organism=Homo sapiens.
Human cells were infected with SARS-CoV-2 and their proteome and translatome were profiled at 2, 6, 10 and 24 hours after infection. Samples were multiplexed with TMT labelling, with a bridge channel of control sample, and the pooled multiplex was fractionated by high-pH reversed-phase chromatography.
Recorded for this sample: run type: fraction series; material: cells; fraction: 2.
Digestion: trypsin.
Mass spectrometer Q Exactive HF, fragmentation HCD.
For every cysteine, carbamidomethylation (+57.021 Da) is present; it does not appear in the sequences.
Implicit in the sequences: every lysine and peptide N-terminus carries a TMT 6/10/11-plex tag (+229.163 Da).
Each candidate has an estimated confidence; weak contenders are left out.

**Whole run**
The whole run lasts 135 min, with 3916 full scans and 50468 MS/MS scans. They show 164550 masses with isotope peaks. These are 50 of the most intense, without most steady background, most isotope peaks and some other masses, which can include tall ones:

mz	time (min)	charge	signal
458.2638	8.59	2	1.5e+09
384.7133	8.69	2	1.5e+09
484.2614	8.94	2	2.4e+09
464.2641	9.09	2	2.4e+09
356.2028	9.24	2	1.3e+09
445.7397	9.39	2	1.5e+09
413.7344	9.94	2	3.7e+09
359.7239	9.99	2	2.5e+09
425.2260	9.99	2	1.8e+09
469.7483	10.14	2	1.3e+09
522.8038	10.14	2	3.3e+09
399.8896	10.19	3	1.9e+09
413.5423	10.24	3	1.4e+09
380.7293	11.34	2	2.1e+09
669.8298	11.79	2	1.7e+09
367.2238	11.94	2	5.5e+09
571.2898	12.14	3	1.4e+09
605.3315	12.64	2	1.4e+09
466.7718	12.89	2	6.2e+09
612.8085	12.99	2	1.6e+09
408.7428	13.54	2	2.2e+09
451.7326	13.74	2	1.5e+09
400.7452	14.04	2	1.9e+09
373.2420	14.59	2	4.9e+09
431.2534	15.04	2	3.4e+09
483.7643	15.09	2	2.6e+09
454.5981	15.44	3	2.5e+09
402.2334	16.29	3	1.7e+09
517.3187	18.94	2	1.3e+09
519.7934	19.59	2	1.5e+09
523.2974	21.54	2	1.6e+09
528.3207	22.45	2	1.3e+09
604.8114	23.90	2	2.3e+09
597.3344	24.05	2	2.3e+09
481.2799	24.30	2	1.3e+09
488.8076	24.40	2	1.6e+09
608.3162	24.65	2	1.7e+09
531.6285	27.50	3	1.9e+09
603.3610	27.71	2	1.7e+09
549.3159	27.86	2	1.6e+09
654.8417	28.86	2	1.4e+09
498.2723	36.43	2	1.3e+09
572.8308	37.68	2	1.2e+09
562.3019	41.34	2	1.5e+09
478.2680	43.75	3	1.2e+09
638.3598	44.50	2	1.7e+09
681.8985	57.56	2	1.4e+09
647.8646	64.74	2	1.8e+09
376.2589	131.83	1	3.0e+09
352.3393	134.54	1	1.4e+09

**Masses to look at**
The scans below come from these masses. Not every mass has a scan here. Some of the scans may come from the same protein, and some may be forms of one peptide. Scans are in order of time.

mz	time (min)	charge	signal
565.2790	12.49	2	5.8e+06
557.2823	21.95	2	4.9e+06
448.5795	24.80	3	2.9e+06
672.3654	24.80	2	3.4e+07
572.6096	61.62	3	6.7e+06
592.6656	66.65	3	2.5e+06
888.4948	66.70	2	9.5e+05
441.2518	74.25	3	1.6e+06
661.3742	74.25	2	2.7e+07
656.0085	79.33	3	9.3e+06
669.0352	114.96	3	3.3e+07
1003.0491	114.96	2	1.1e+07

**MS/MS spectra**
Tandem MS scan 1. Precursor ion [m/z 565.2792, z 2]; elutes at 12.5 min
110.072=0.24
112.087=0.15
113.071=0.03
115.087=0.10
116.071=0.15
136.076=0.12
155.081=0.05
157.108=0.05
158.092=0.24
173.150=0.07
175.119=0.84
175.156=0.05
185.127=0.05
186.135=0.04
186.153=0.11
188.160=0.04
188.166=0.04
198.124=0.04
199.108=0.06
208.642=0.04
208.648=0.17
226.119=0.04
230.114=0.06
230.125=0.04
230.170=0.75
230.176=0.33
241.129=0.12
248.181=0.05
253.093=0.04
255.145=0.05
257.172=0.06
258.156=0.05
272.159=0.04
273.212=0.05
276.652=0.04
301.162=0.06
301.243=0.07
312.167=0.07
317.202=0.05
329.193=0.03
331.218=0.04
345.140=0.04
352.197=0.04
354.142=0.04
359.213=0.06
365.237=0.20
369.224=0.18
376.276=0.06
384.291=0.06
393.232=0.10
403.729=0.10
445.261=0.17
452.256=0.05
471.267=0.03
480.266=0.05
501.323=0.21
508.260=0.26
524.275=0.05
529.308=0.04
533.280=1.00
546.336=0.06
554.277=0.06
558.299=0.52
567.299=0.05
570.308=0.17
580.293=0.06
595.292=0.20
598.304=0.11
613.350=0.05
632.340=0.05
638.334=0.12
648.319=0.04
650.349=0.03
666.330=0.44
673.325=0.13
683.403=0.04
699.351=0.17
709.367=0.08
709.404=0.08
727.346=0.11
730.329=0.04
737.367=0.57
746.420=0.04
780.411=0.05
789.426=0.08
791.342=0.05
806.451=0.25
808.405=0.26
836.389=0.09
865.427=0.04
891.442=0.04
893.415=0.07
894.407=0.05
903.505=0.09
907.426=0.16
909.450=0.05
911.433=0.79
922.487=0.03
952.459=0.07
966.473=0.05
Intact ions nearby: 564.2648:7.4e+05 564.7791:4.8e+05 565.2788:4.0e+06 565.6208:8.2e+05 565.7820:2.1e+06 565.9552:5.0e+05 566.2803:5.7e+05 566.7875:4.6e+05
Ranking:
  YDSAAAM[Oxidation]R [0.99]
From: Protein Wnt-5a (WNT5A, P41221) (or a close relative)
Peak identities: 175.119 is y1 | 393.232 is b1 | 508.260 is b2 | 595.292 is b3 | 666.330 is b4 | 737.367 is b5 | 808.405 is b6 | 157.108 is y1-H2O | 158.092 is y1-NH3 | 258.156 is y2-CH4SO | 329.193 is y3-CH4SO | 471.267 is y5-CH4SO | 558.299 is y6-CH4SO | 673.325 is y7-CH4SO | 648.319 is b4-H2O | 891.442 is b7-CH4SO | 365.237 is a1 | 480.266 is a2 | 567.299 is a3 | 638.334 is a4 | 709.367 is a5 | 780.411 is a6 | 533.280 is precursor-CH4SO++ | 230.114 is SAA internal | 345.140 is DSAA internal | 112.087 is R-NH3 immonium | 136.076 is Y immonium | 230.170 is tag ion

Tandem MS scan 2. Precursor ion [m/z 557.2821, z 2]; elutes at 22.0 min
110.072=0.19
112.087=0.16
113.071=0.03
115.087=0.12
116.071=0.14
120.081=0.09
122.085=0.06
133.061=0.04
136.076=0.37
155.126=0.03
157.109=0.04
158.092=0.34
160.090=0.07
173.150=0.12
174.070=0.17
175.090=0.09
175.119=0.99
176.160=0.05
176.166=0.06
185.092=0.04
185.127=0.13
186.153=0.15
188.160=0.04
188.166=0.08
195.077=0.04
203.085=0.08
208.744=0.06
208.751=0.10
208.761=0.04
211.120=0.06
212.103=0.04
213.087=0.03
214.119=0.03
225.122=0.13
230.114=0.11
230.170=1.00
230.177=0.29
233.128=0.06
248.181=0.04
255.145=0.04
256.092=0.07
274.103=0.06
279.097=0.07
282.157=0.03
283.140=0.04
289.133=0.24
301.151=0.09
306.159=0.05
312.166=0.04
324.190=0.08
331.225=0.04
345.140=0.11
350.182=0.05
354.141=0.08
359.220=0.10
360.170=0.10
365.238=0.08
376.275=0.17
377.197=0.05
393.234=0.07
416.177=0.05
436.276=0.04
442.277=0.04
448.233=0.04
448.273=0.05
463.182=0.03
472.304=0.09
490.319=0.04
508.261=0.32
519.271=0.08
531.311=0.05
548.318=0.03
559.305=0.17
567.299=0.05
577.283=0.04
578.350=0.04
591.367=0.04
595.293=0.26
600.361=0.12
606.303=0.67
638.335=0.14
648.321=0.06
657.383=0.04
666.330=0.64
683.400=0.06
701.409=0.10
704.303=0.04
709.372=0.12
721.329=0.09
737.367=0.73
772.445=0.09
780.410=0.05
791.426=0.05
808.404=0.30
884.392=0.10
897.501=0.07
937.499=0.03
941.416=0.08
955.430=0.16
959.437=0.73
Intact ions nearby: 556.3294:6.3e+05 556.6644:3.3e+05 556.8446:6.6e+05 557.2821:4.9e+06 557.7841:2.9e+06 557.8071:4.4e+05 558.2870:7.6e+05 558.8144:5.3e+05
Against scan 1, the neutral mass is about 15.99 Da lighter. Recurring here: that scan's b1, b2, b3, b4, b5, b6 and y1.
Ranking:
  YDSAAAMR [0.99]
From: Protein Wnt-5a (WNT5A, P41221) (or a close relative)
Peak identities: 175.119 is y1 | 306.159 is y2 | 377.197 is y3 | 448.233 is y4 | 519.271 is y5 | 606.303 is y6 | 721.329 is y7 | 393.234 is b1 | 508.261 is b2 | 595.293 is b3 | 666.330 is b4 | 737.367 is b5 | 808.404 is b6 | 157.109 is y1-H2O | 158.092 is y1-NH3 | 289.133 is y2-NH3 | 360.170 is y3-NH3 | 704.303 is y7-NH3 | 577.283 is b3-H2O | 648.321 is b4-H2O | 365.238 is a1 | 567.299 is a3 | 638.335 is a4 | 709.372 is a5 | 780.410 is a6 | 175.090 is AM-CO internal | 203.085 is AM internal | 212.103 is SAA-H2O internal | 214.119 is AAA internal | 230.114 is SAA internal | 256.092 is DSA-H2O internal | 274.103 is DSA internal | 301.151 is SAAA internal | 345.140 is DSAA internal | 112.087 is R-NH3 immonium | 136.076 is Y immonium | 230.170 is tag ion

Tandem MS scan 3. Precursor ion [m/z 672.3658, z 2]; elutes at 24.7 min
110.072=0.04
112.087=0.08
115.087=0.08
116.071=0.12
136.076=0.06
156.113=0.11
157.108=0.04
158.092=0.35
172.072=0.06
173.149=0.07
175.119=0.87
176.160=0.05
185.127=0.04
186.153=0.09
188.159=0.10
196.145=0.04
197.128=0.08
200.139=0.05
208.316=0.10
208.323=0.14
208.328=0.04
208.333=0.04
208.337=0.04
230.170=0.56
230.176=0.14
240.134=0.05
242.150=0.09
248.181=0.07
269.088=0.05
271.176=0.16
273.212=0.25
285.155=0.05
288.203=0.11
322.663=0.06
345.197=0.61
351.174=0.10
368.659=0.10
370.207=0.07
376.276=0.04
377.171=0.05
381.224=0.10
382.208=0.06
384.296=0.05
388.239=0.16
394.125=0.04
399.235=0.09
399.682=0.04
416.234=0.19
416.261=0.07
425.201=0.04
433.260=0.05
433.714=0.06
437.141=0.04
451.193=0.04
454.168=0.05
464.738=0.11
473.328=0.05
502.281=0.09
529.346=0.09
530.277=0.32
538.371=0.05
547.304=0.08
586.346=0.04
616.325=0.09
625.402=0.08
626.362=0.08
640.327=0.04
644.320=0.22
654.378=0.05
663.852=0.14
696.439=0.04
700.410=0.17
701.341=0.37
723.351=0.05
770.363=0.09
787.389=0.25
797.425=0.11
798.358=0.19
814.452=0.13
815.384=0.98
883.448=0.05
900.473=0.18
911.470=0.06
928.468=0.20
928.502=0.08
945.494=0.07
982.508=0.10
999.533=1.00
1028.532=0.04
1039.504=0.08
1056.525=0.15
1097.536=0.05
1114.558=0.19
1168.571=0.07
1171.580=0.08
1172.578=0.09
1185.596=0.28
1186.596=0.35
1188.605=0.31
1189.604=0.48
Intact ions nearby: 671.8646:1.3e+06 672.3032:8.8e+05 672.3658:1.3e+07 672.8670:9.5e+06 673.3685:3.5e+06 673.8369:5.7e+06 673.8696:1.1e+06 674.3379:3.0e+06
Ranking:
  DANNGNLQLR [0.99]
From: Lupus La protein (SSB, P05455)
Peak identities: 175.119 is y1 | 288.203 is y2 | 416.261 is y3 | 529.346 is y4 | 700.410 is y6 | 814.452 is y7 | 928.502 is y8 | 999.533 is y9 | 345.197 is b1 | 416.234 is b2 | 530.277 is b3 | 644.320 is b4 | 701.341 is b5 | 815.384 is b6 | 928.468 is b7 | 1056.525 is b8 | 157.108 is y1-H2O | 158.092 is y1-NH3 | 271.176 is y2-NH3 | 399.235 is y3-NH3 | 626.362 is y5-NH3 | 797.425 is y7-NH3 | 911.470 is y8-NH3 | 982.508 is y9-NH3 | 798.358 is b6-NH3 | 1039.504 is b8-NH3 | 388.239 is a2 | 502.281 is a3 | 616.325 is a4 | 787.389 is a6 | 900.473 is a7 | 1028.532 is a8 | 663.852 is precursor-NH3++ | 172.072 is NG internal | 242.150 is LQ internal | 285.155 is GNL internal | 112.087 is R-NH3 immonium | 230.170 is tag ion

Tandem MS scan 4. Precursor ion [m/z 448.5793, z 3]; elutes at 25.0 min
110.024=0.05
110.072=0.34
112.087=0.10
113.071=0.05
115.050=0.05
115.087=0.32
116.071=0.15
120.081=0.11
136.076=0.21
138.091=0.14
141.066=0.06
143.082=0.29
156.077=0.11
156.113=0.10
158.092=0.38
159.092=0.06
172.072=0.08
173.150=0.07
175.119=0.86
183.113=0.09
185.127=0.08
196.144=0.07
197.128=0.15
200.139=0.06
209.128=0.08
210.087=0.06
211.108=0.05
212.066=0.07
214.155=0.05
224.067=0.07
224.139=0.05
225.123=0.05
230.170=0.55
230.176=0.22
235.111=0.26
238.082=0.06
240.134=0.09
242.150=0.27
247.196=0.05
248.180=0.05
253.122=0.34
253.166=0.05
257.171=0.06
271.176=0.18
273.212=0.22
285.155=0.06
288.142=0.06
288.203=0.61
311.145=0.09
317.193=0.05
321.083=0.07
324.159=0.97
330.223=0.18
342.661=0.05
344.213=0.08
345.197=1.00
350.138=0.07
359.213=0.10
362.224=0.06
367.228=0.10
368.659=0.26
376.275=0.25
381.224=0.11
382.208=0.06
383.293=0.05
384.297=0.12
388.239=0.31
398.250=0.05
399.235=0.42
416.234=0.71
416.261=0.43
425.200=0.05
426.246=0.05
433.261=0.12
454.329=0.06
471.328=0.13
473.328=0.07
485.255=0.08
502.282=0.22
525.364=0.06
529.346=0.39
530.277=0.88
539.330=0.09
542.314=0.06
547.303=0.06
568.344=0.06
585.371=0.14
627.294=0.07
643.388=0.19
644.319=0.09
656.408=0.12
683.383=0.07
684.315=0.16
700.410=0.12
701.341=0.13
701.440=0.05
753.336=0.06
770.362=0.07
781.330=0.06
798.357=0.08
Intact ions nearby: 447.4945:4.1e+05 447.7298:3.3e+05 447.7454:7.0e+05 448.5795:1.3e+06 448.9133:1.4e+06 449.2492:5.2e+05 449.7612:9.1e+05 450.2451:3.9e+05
Same neutral mass as scan 3, in a different charge state and at about the same time. The peaks in common include scan 3's b3, b4, b5, y1, y2, y3, y4 and y6.
Ranking:
  DANNGNLQLR [0.99]
From: Lupus La protein (SSB, P05455)
Peak identities: 175.119 is y1 | 288.203 is y2 | 416.261 is y3 | 529.346 is y4 | 643.388 is y5 | 700.410 is y6 | 345.197 is b1 | 416.234 is b2 | 530.277 is b3 | 644.319 is b4 | 701.341 is b5 | 158.092 is y1-NH3 | 271.176 is y2-NH3 | 398.250 is y3-H2O | 399.235 is y3-NH3 | 683.383 is y6-NH3 | 627.294 is b4-NH3 | 684.315 is b5-NH3 | 798.357 is b6-NH3 | 388.239 is a2 | 502.282 is a3 | 172.072 is NG internal | 214.155 is LQ-CO internal | 242.150 is LQ internal | 285.155 is GNL internal | 112.087 is R-NH3 immonium | 230.170 is tag ion

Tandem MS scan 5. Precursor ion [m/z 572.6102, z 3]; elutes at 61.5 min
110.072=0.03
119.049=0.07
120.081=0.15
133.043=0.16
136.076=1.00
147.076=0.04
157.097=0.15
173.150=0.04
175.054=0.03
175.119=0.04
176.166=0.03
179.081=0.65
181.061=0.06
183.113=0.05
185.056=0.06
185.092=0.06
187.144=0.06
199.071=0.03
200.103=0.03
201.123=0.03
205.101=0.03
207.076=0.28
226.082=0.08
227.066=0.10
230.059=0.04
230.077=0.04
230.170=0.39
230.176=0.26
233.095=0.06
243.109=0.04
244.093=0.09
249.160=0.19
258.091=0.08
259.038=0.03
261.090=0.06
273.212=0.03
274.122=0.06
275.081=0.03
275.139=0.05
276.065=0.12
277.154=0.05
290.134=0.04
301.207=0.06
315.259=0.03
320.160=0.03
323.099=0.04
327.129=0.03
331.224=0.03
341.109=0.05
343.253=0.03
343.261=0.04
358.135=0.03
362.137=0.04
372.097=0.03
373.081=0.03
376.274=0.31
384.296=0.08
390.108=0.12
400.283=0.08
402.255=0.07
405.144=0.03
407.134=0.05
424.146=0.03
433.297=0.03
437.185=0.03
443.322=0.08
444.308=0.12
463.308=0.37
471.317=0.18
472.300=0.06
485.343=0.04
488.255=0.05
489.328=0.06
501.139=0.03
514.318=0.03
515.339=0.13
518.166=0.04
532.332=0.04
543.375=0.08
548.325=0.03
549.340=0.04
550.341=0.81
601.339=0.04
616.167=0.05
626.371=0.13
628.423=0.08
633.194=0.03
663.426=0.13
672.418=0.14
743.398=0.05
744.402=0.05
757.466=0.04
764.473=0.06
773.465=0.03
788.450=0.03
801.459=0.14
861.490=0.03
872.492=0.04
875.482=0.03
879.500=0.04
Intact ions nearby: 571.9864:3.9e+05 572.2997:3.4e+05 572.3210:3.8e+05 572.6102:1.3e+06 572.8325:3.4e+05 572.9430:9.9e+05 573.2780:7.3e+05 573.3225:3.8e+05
Ranking: none found

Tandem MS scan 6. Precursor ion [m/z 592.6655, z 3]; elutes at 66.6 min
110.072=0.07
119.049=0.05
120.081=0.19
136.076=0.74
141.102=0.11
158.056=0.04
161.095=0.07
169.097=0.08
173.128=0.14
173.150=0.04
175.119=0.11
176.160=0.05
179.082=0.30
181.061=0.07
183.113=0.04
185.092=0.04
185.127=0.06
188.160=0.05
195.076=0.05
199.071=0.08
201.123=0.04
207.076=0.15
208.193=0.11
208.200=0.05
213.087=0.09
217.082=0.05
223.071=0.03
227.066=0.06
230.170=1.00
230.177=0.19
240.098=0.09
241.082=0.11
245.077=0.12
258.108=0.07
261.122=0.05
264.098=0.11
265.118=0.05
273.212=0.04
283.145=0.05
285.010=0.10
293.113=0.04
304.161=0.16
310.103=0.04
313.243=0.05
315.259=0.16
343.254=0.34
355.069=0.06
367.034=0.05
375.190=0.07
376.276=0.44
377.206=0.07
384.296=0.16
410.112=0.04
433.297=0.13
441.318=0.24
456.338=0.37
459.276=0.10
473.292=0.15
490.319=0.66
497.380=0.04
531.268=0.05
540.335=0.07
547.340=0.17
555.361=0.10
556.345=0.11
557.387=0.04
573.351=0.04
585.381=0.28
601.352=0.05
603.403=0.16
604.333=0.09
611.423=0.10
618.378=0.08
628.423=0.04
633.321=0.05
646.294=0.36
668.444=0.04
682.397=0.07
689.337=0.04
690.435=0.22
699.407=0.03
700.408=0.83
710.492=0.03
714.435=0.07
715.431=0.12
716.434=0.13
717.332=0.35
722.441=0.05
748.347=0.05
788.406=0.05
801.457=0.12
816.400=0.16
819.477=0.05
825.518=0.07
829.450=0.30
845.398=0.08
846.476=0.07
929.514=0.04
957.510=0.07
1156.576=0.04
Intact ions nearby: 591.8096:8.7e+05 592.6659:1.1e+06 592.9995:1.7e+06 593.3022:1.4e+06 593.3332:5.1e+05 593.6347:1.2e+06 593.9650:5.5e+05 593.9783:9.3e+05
Ranking:
  IIEDQ[Deamidated]QESLNK [0.98]
From: Lupus La protein (SSB, P05455)
Peak identities: 376.276 is y1 | 490.319 is y2 | 603.403 is y3 | 690.435 is y4 | 819.477 is y5 | 343.254 is b1 | 456.338 is b2 | 585.381 is b3 | 700.408 is b4 | 829.450 is b5 | 957.510 is b6 | 473.292 is y2-NH3 | 682.397 is b4-H2O | 315.259 is a1 | 557.387 is a3 | 801.457 is a5 | 929.514 is a6 | 230.170 is tag ion

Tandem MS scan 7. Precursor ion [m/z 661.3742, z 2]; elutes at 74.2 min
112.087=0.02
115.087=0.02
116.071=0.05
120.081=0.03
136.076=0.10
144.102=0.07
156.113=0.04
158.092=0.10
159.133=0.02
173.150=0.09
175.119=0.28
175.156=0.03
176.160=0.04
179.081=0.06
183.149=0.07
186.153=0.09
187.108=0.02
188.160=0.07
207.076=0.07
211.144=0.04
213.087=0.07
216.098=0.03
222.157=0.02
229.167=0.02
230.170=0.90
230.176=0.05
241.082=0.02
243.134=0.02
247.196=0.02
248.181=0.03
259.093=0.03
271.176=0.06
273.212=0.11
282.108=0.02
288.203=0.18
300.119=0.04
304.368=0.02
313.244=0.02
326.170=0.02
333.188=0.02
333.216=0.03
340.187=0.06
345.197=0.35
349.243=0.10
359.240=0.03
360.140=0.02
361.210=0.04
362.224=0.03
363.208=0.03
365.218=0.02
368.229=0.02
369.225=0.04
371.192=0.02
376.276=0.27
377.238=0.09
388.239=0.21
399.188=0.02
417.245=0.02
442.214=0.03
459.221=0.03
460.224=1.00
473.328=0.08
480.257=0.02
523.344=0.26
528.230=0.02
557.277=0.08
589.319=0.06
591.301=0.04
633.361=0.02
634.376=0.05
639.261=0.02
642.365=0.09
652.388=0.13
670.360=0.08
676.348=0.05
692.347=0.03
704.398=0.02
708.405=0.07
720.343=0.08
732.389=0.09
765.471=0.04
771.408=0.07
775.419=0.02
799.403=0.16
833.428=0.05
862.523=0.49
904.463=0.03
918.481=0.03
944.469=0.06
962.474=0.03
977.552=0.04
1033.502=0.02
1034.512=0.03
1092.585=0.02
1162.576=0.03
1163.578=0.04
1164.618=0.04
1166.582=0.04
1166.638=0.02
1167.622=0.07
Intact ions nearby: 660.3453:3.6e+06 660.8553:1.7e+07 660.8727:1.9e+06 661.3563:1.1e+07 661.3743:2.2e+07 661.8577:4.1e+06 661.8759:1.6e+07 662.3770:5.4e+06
Ranking:
  DDPLEFK [0.99]
From: Integrin alpha-V (ITGAV, P06756)
Peak identities: 376.276 is y1 | 523.344 is y2 | 652.388 is y3 | 765.471 is y4 | 862.523 is y5 | 977.552 is y6 | 345.197 is b1 | 460.224 is b2 | 557.277 is b3 | 670.360 is b4 | 799.403 is b5 | 634.376 is y3-H2O | 442.214 is b2-H2O | 642.365 is a4 | 771.408 is a5 | 326.170 is DPL internal | 340.187 is PLE internal | 120.081 is F immonium | 230.170 is tag ion

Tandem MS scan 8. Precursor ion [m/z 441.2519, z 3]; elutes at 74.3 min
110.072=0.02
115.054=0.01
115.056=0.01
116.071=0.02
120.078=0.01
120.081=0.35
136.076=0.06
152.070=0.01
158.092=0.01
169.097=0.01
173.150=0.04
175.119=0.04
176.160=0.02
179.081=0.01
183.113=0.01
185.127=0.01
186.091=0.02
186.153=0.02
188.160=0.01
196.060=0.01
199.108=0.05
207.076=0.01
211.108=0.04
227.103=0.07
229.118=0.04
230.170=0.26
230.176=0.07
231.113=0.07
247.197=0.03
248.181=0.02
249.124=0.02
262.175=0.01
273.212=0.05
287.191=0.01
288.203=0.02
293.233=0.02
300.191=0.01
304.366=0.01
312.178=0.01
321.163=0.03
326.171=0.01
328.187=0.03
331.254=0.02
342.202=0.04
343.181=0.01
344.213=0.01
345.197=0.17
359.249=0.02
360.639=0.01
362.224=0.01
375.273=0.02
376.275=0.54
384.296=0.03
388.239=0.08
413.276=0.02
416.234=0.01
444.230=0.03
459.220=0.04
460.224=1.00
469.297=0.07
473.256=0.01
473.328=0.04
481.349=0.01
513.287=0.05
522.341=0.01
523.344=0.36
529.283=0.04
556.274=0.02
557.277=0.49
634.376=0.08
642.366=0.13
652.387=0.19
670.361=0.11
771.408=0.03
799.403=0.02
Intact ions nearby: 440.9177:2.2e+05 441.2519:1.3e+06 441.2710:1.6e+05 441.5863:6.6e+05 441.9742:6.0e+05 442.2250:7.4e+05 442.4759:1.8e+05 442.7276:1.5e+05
The same neutral mass as scan 7, at another charge and at about the same time. Recurring here: that scan's b1, b2, b3, b4, b5, y1, y2 and y3.
Ranking:
  DDPLEFK [0.99]
From: Integrin alpha-V (ITGAV, P06756)
Peak identities: 376.275 is y1 | 523.344 is y2 | 262.175 is y2++ | 652.387 is y3 | 345.197 is b1 | 460.224 is b2 | 557.277 is b3 | 670.361 is b4 | 799.403 is b5 | 359.249 is y1-NH3 | 634.376 is y3-H2O | 529.283 is a3 | 642.366 is a4 | 771.408 is a5 | 326.171 is DPL internal | 120.081 is F immonium | 230.170 is tag ion

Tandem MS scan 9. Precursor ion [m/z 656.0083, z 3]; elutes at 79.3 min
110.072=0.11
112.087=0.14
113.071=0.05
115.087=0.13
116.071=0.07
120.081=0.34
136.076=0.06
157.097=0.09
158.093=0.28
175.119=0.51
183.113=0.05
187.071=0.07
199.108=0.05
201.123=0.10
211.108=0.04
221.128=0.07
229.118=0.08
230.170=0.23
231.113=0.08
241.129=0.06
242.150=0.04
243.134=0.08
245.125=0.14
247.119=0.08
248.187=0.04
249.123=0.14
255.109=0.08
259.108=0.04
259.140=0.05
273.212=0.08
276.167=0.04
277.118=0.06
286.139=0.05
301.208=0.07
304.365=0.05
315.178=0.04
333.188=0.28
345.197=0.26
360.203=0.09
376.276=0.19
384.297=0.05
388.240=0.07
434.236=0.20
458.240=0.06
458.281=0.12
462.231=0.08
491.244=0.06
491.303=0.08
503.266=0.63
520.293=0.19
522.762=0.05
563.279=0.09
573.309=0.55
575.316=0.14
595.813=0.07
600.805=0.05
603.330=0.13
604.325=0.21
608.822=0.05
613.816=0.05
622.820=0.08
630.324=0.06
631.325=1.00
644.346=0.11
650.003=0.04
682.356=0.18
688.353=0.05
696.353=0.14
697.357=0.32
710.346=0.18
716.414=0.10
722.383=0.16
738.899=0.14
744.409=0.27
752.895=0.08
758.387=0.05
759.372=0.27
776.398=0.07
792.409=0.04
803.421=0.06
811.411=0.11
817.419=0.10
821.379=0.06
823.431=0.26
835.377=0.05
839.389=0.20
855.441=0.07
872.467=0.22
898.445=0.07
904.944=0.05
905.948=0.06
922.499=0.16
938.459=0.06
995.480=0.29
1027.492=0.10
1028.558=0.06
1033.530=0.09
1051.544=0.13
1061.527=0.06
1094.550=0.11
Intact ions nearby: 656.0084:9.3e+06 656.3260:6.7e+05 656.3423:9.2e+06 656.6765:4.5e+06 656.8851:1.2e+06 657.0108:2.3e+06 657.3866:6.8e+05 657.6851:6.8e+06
Ranking:
  DLDADREVTFLEASR [0.99]
From: Ras-related protein Rab-4A (RAB4A, P20338)
Peak identities: 175.119 is y1 | 333.188 is y3 | 462.231 is y4 | 575.316 is y5 | 722.383 is y6 | 823.431 is y7 | 922.499 is y8 | 1051.544 is y9 | 604.325 is y10++ | 697.357 is y12++ | 811.411 is y14++ | 345.197 is b1 | 458.281 is b2 | 573.309 is b3 | 644.346 is b4 | 759.372 is b5 | 458.240 is b6++ | 522.762 is b7++ | 622.820 is b9++ | 696.353 is b10++ | 752.895 is b11++ | 817.419 is b12++ | 158.093 is y1-NH3 | 245.125 is y2-NH3 | 315.178 is y3-H2O | 1033.530 is y9-H2O | 595.813 is y10-NH3++ | 688.353 is y12-H2O++ | 898.445 is b6-NH3 | 1027.492 is b7-NH3 | 613.816 is b9-H2O++ | 650.003 is precursor-H2O+++ | 183.113 is VT-H2O internal | 187.071 is DA internal | 201.123 is VT internal | 221.128 is TF-CO internal | 229.118 is LD internal | 231.113 is TF-H2O internal | 243.134 is LE internal | 249.123 is TF internal | 112.087 is R-NH3 immonium | 120.081 is F immonium | 230.170 is tag ion

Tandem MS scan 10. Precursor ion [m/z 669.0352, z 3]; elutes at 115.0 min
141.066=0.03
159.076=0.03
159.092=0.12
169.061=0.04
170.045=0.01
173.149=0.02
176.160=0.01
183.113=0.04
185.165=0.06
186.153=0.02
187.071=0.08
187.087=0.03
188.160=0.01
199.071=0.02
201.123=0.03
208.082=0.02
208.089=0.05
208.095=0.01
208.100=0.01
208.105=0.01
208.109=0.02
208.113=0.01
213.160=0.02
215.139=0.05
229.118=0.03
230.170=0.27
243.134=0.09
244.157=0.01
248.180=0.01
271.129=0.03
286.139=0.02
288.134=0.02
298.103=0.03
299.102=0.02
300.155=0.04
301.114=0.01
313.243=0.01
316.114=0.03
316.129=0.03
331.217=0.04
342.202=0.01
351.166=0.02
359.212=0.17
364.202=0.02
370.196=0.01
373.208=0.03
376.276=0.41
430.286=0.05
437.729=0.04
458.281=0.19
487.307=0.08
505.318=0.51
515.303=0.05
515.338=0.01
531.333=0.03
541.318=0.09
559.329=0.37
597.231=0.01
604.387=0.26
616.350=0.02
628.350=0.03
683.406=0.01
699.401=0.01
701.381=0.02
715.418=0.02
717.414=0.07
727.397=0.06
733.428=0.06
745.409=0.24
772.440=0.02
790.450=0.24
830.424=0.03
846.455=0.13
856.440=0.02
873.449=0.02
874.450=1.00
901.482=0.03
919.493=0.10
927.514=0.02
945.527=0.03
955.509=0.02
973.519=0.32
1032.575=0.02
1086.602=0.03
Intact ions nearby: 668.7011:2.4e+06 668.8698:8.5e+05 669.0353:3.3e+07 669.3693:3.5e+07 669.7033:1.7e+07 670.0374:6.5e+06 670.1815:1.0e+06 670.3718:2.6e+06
Ranking:
  EVTWEVLEGEVEK [0.99]
From: Lupus La protein (SSB, P05455)
Peak identities: 376.276 is y1 | 505.318 is y2 | 604.387 is y3 | 733.428 is y4 | 790.450 is y5 | 919.493 is y6 | 1032.575 is y7 | 359.212 is b1 | 458.281 is b2 | 559.329 is b3 | 745.409 is b4 | 874.450 is b5 | 973.519 is b6 | 1086.602 is b7 | 487.307 is y2-H2O | 244.157 is y2-H2O++ | 715.418 is y4-H2O | 772.440 is y5-H2O | 901.482 is y6-H2O | 541.318 is b3-H2O | 727.397 is b4-H2O | 856.440 is b5-H2O | 955.509 is b6-H2O | 331.217 is a1 | 430.286 is a2 | 531.333 is a3 | 717.414 is a4 | 846.455 is a5 | 945.527 is a6 | 159.076 is EG-CO internal | 169.061 is EG-H2O internal | 183.113 is VT-H2O internal | 185.165 is VL-CO internal | 187.071 is EG internal | 201.123 is VT internal | 213.160 is VL internal | 215.139 is LE-CO internal | 229.118 is EV internal | 243.134 is LE internal | 286.139 is GEV internal | 288.134 is TW internal | 298.103 is EGE-H2O internal | 300.155 is LEG internal | 316.114 is EGE internal | 316.129 is WE internal | 342.202 is EVL internal | 159.092 is W immonium | 230.170 is tag ion

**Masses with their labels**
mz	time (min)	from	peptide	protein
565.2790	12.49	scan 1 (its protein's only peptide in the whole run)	YDSAAAM[Oxidation]R	WNT5A (or a close relative) (rests on one peptide)
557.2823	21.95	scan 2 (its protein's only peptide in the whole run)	YDSAAAMR	WNT5A (or a close relative) (rests on one peptide)
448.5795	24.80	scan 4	DANNGNLQLR	SSB
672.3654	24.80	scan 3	DANNGNLQLR	SSB
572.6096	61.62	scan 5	not assigned	-
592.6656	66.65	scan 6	IIEDQ[Deamidated]QESLNK	SSB
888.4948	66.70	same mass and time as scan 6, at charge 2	IIEDQ[Deamidated]QESLNK	SSB
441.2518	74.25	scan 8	DDPLEFK	ITGAV
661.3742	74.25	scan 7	DDPLEFK	ITGAV
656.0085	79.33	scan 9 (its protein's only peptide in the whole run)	DLDADREVTFLEASR	RAB4A (rests on one peptide)
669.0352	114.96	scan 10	EVTWEVLEGEVEK	SSB
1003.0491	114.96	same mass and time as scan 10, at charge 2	EVTWEVLEGEVEK	SSB

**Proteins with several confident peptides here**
- Scans 3, 4, 6 and 10: 3 peptides of Lupus La protein (SSB, P05455). These scans cover residues 288-297, 300-312 and 318-328 of its 408 residues.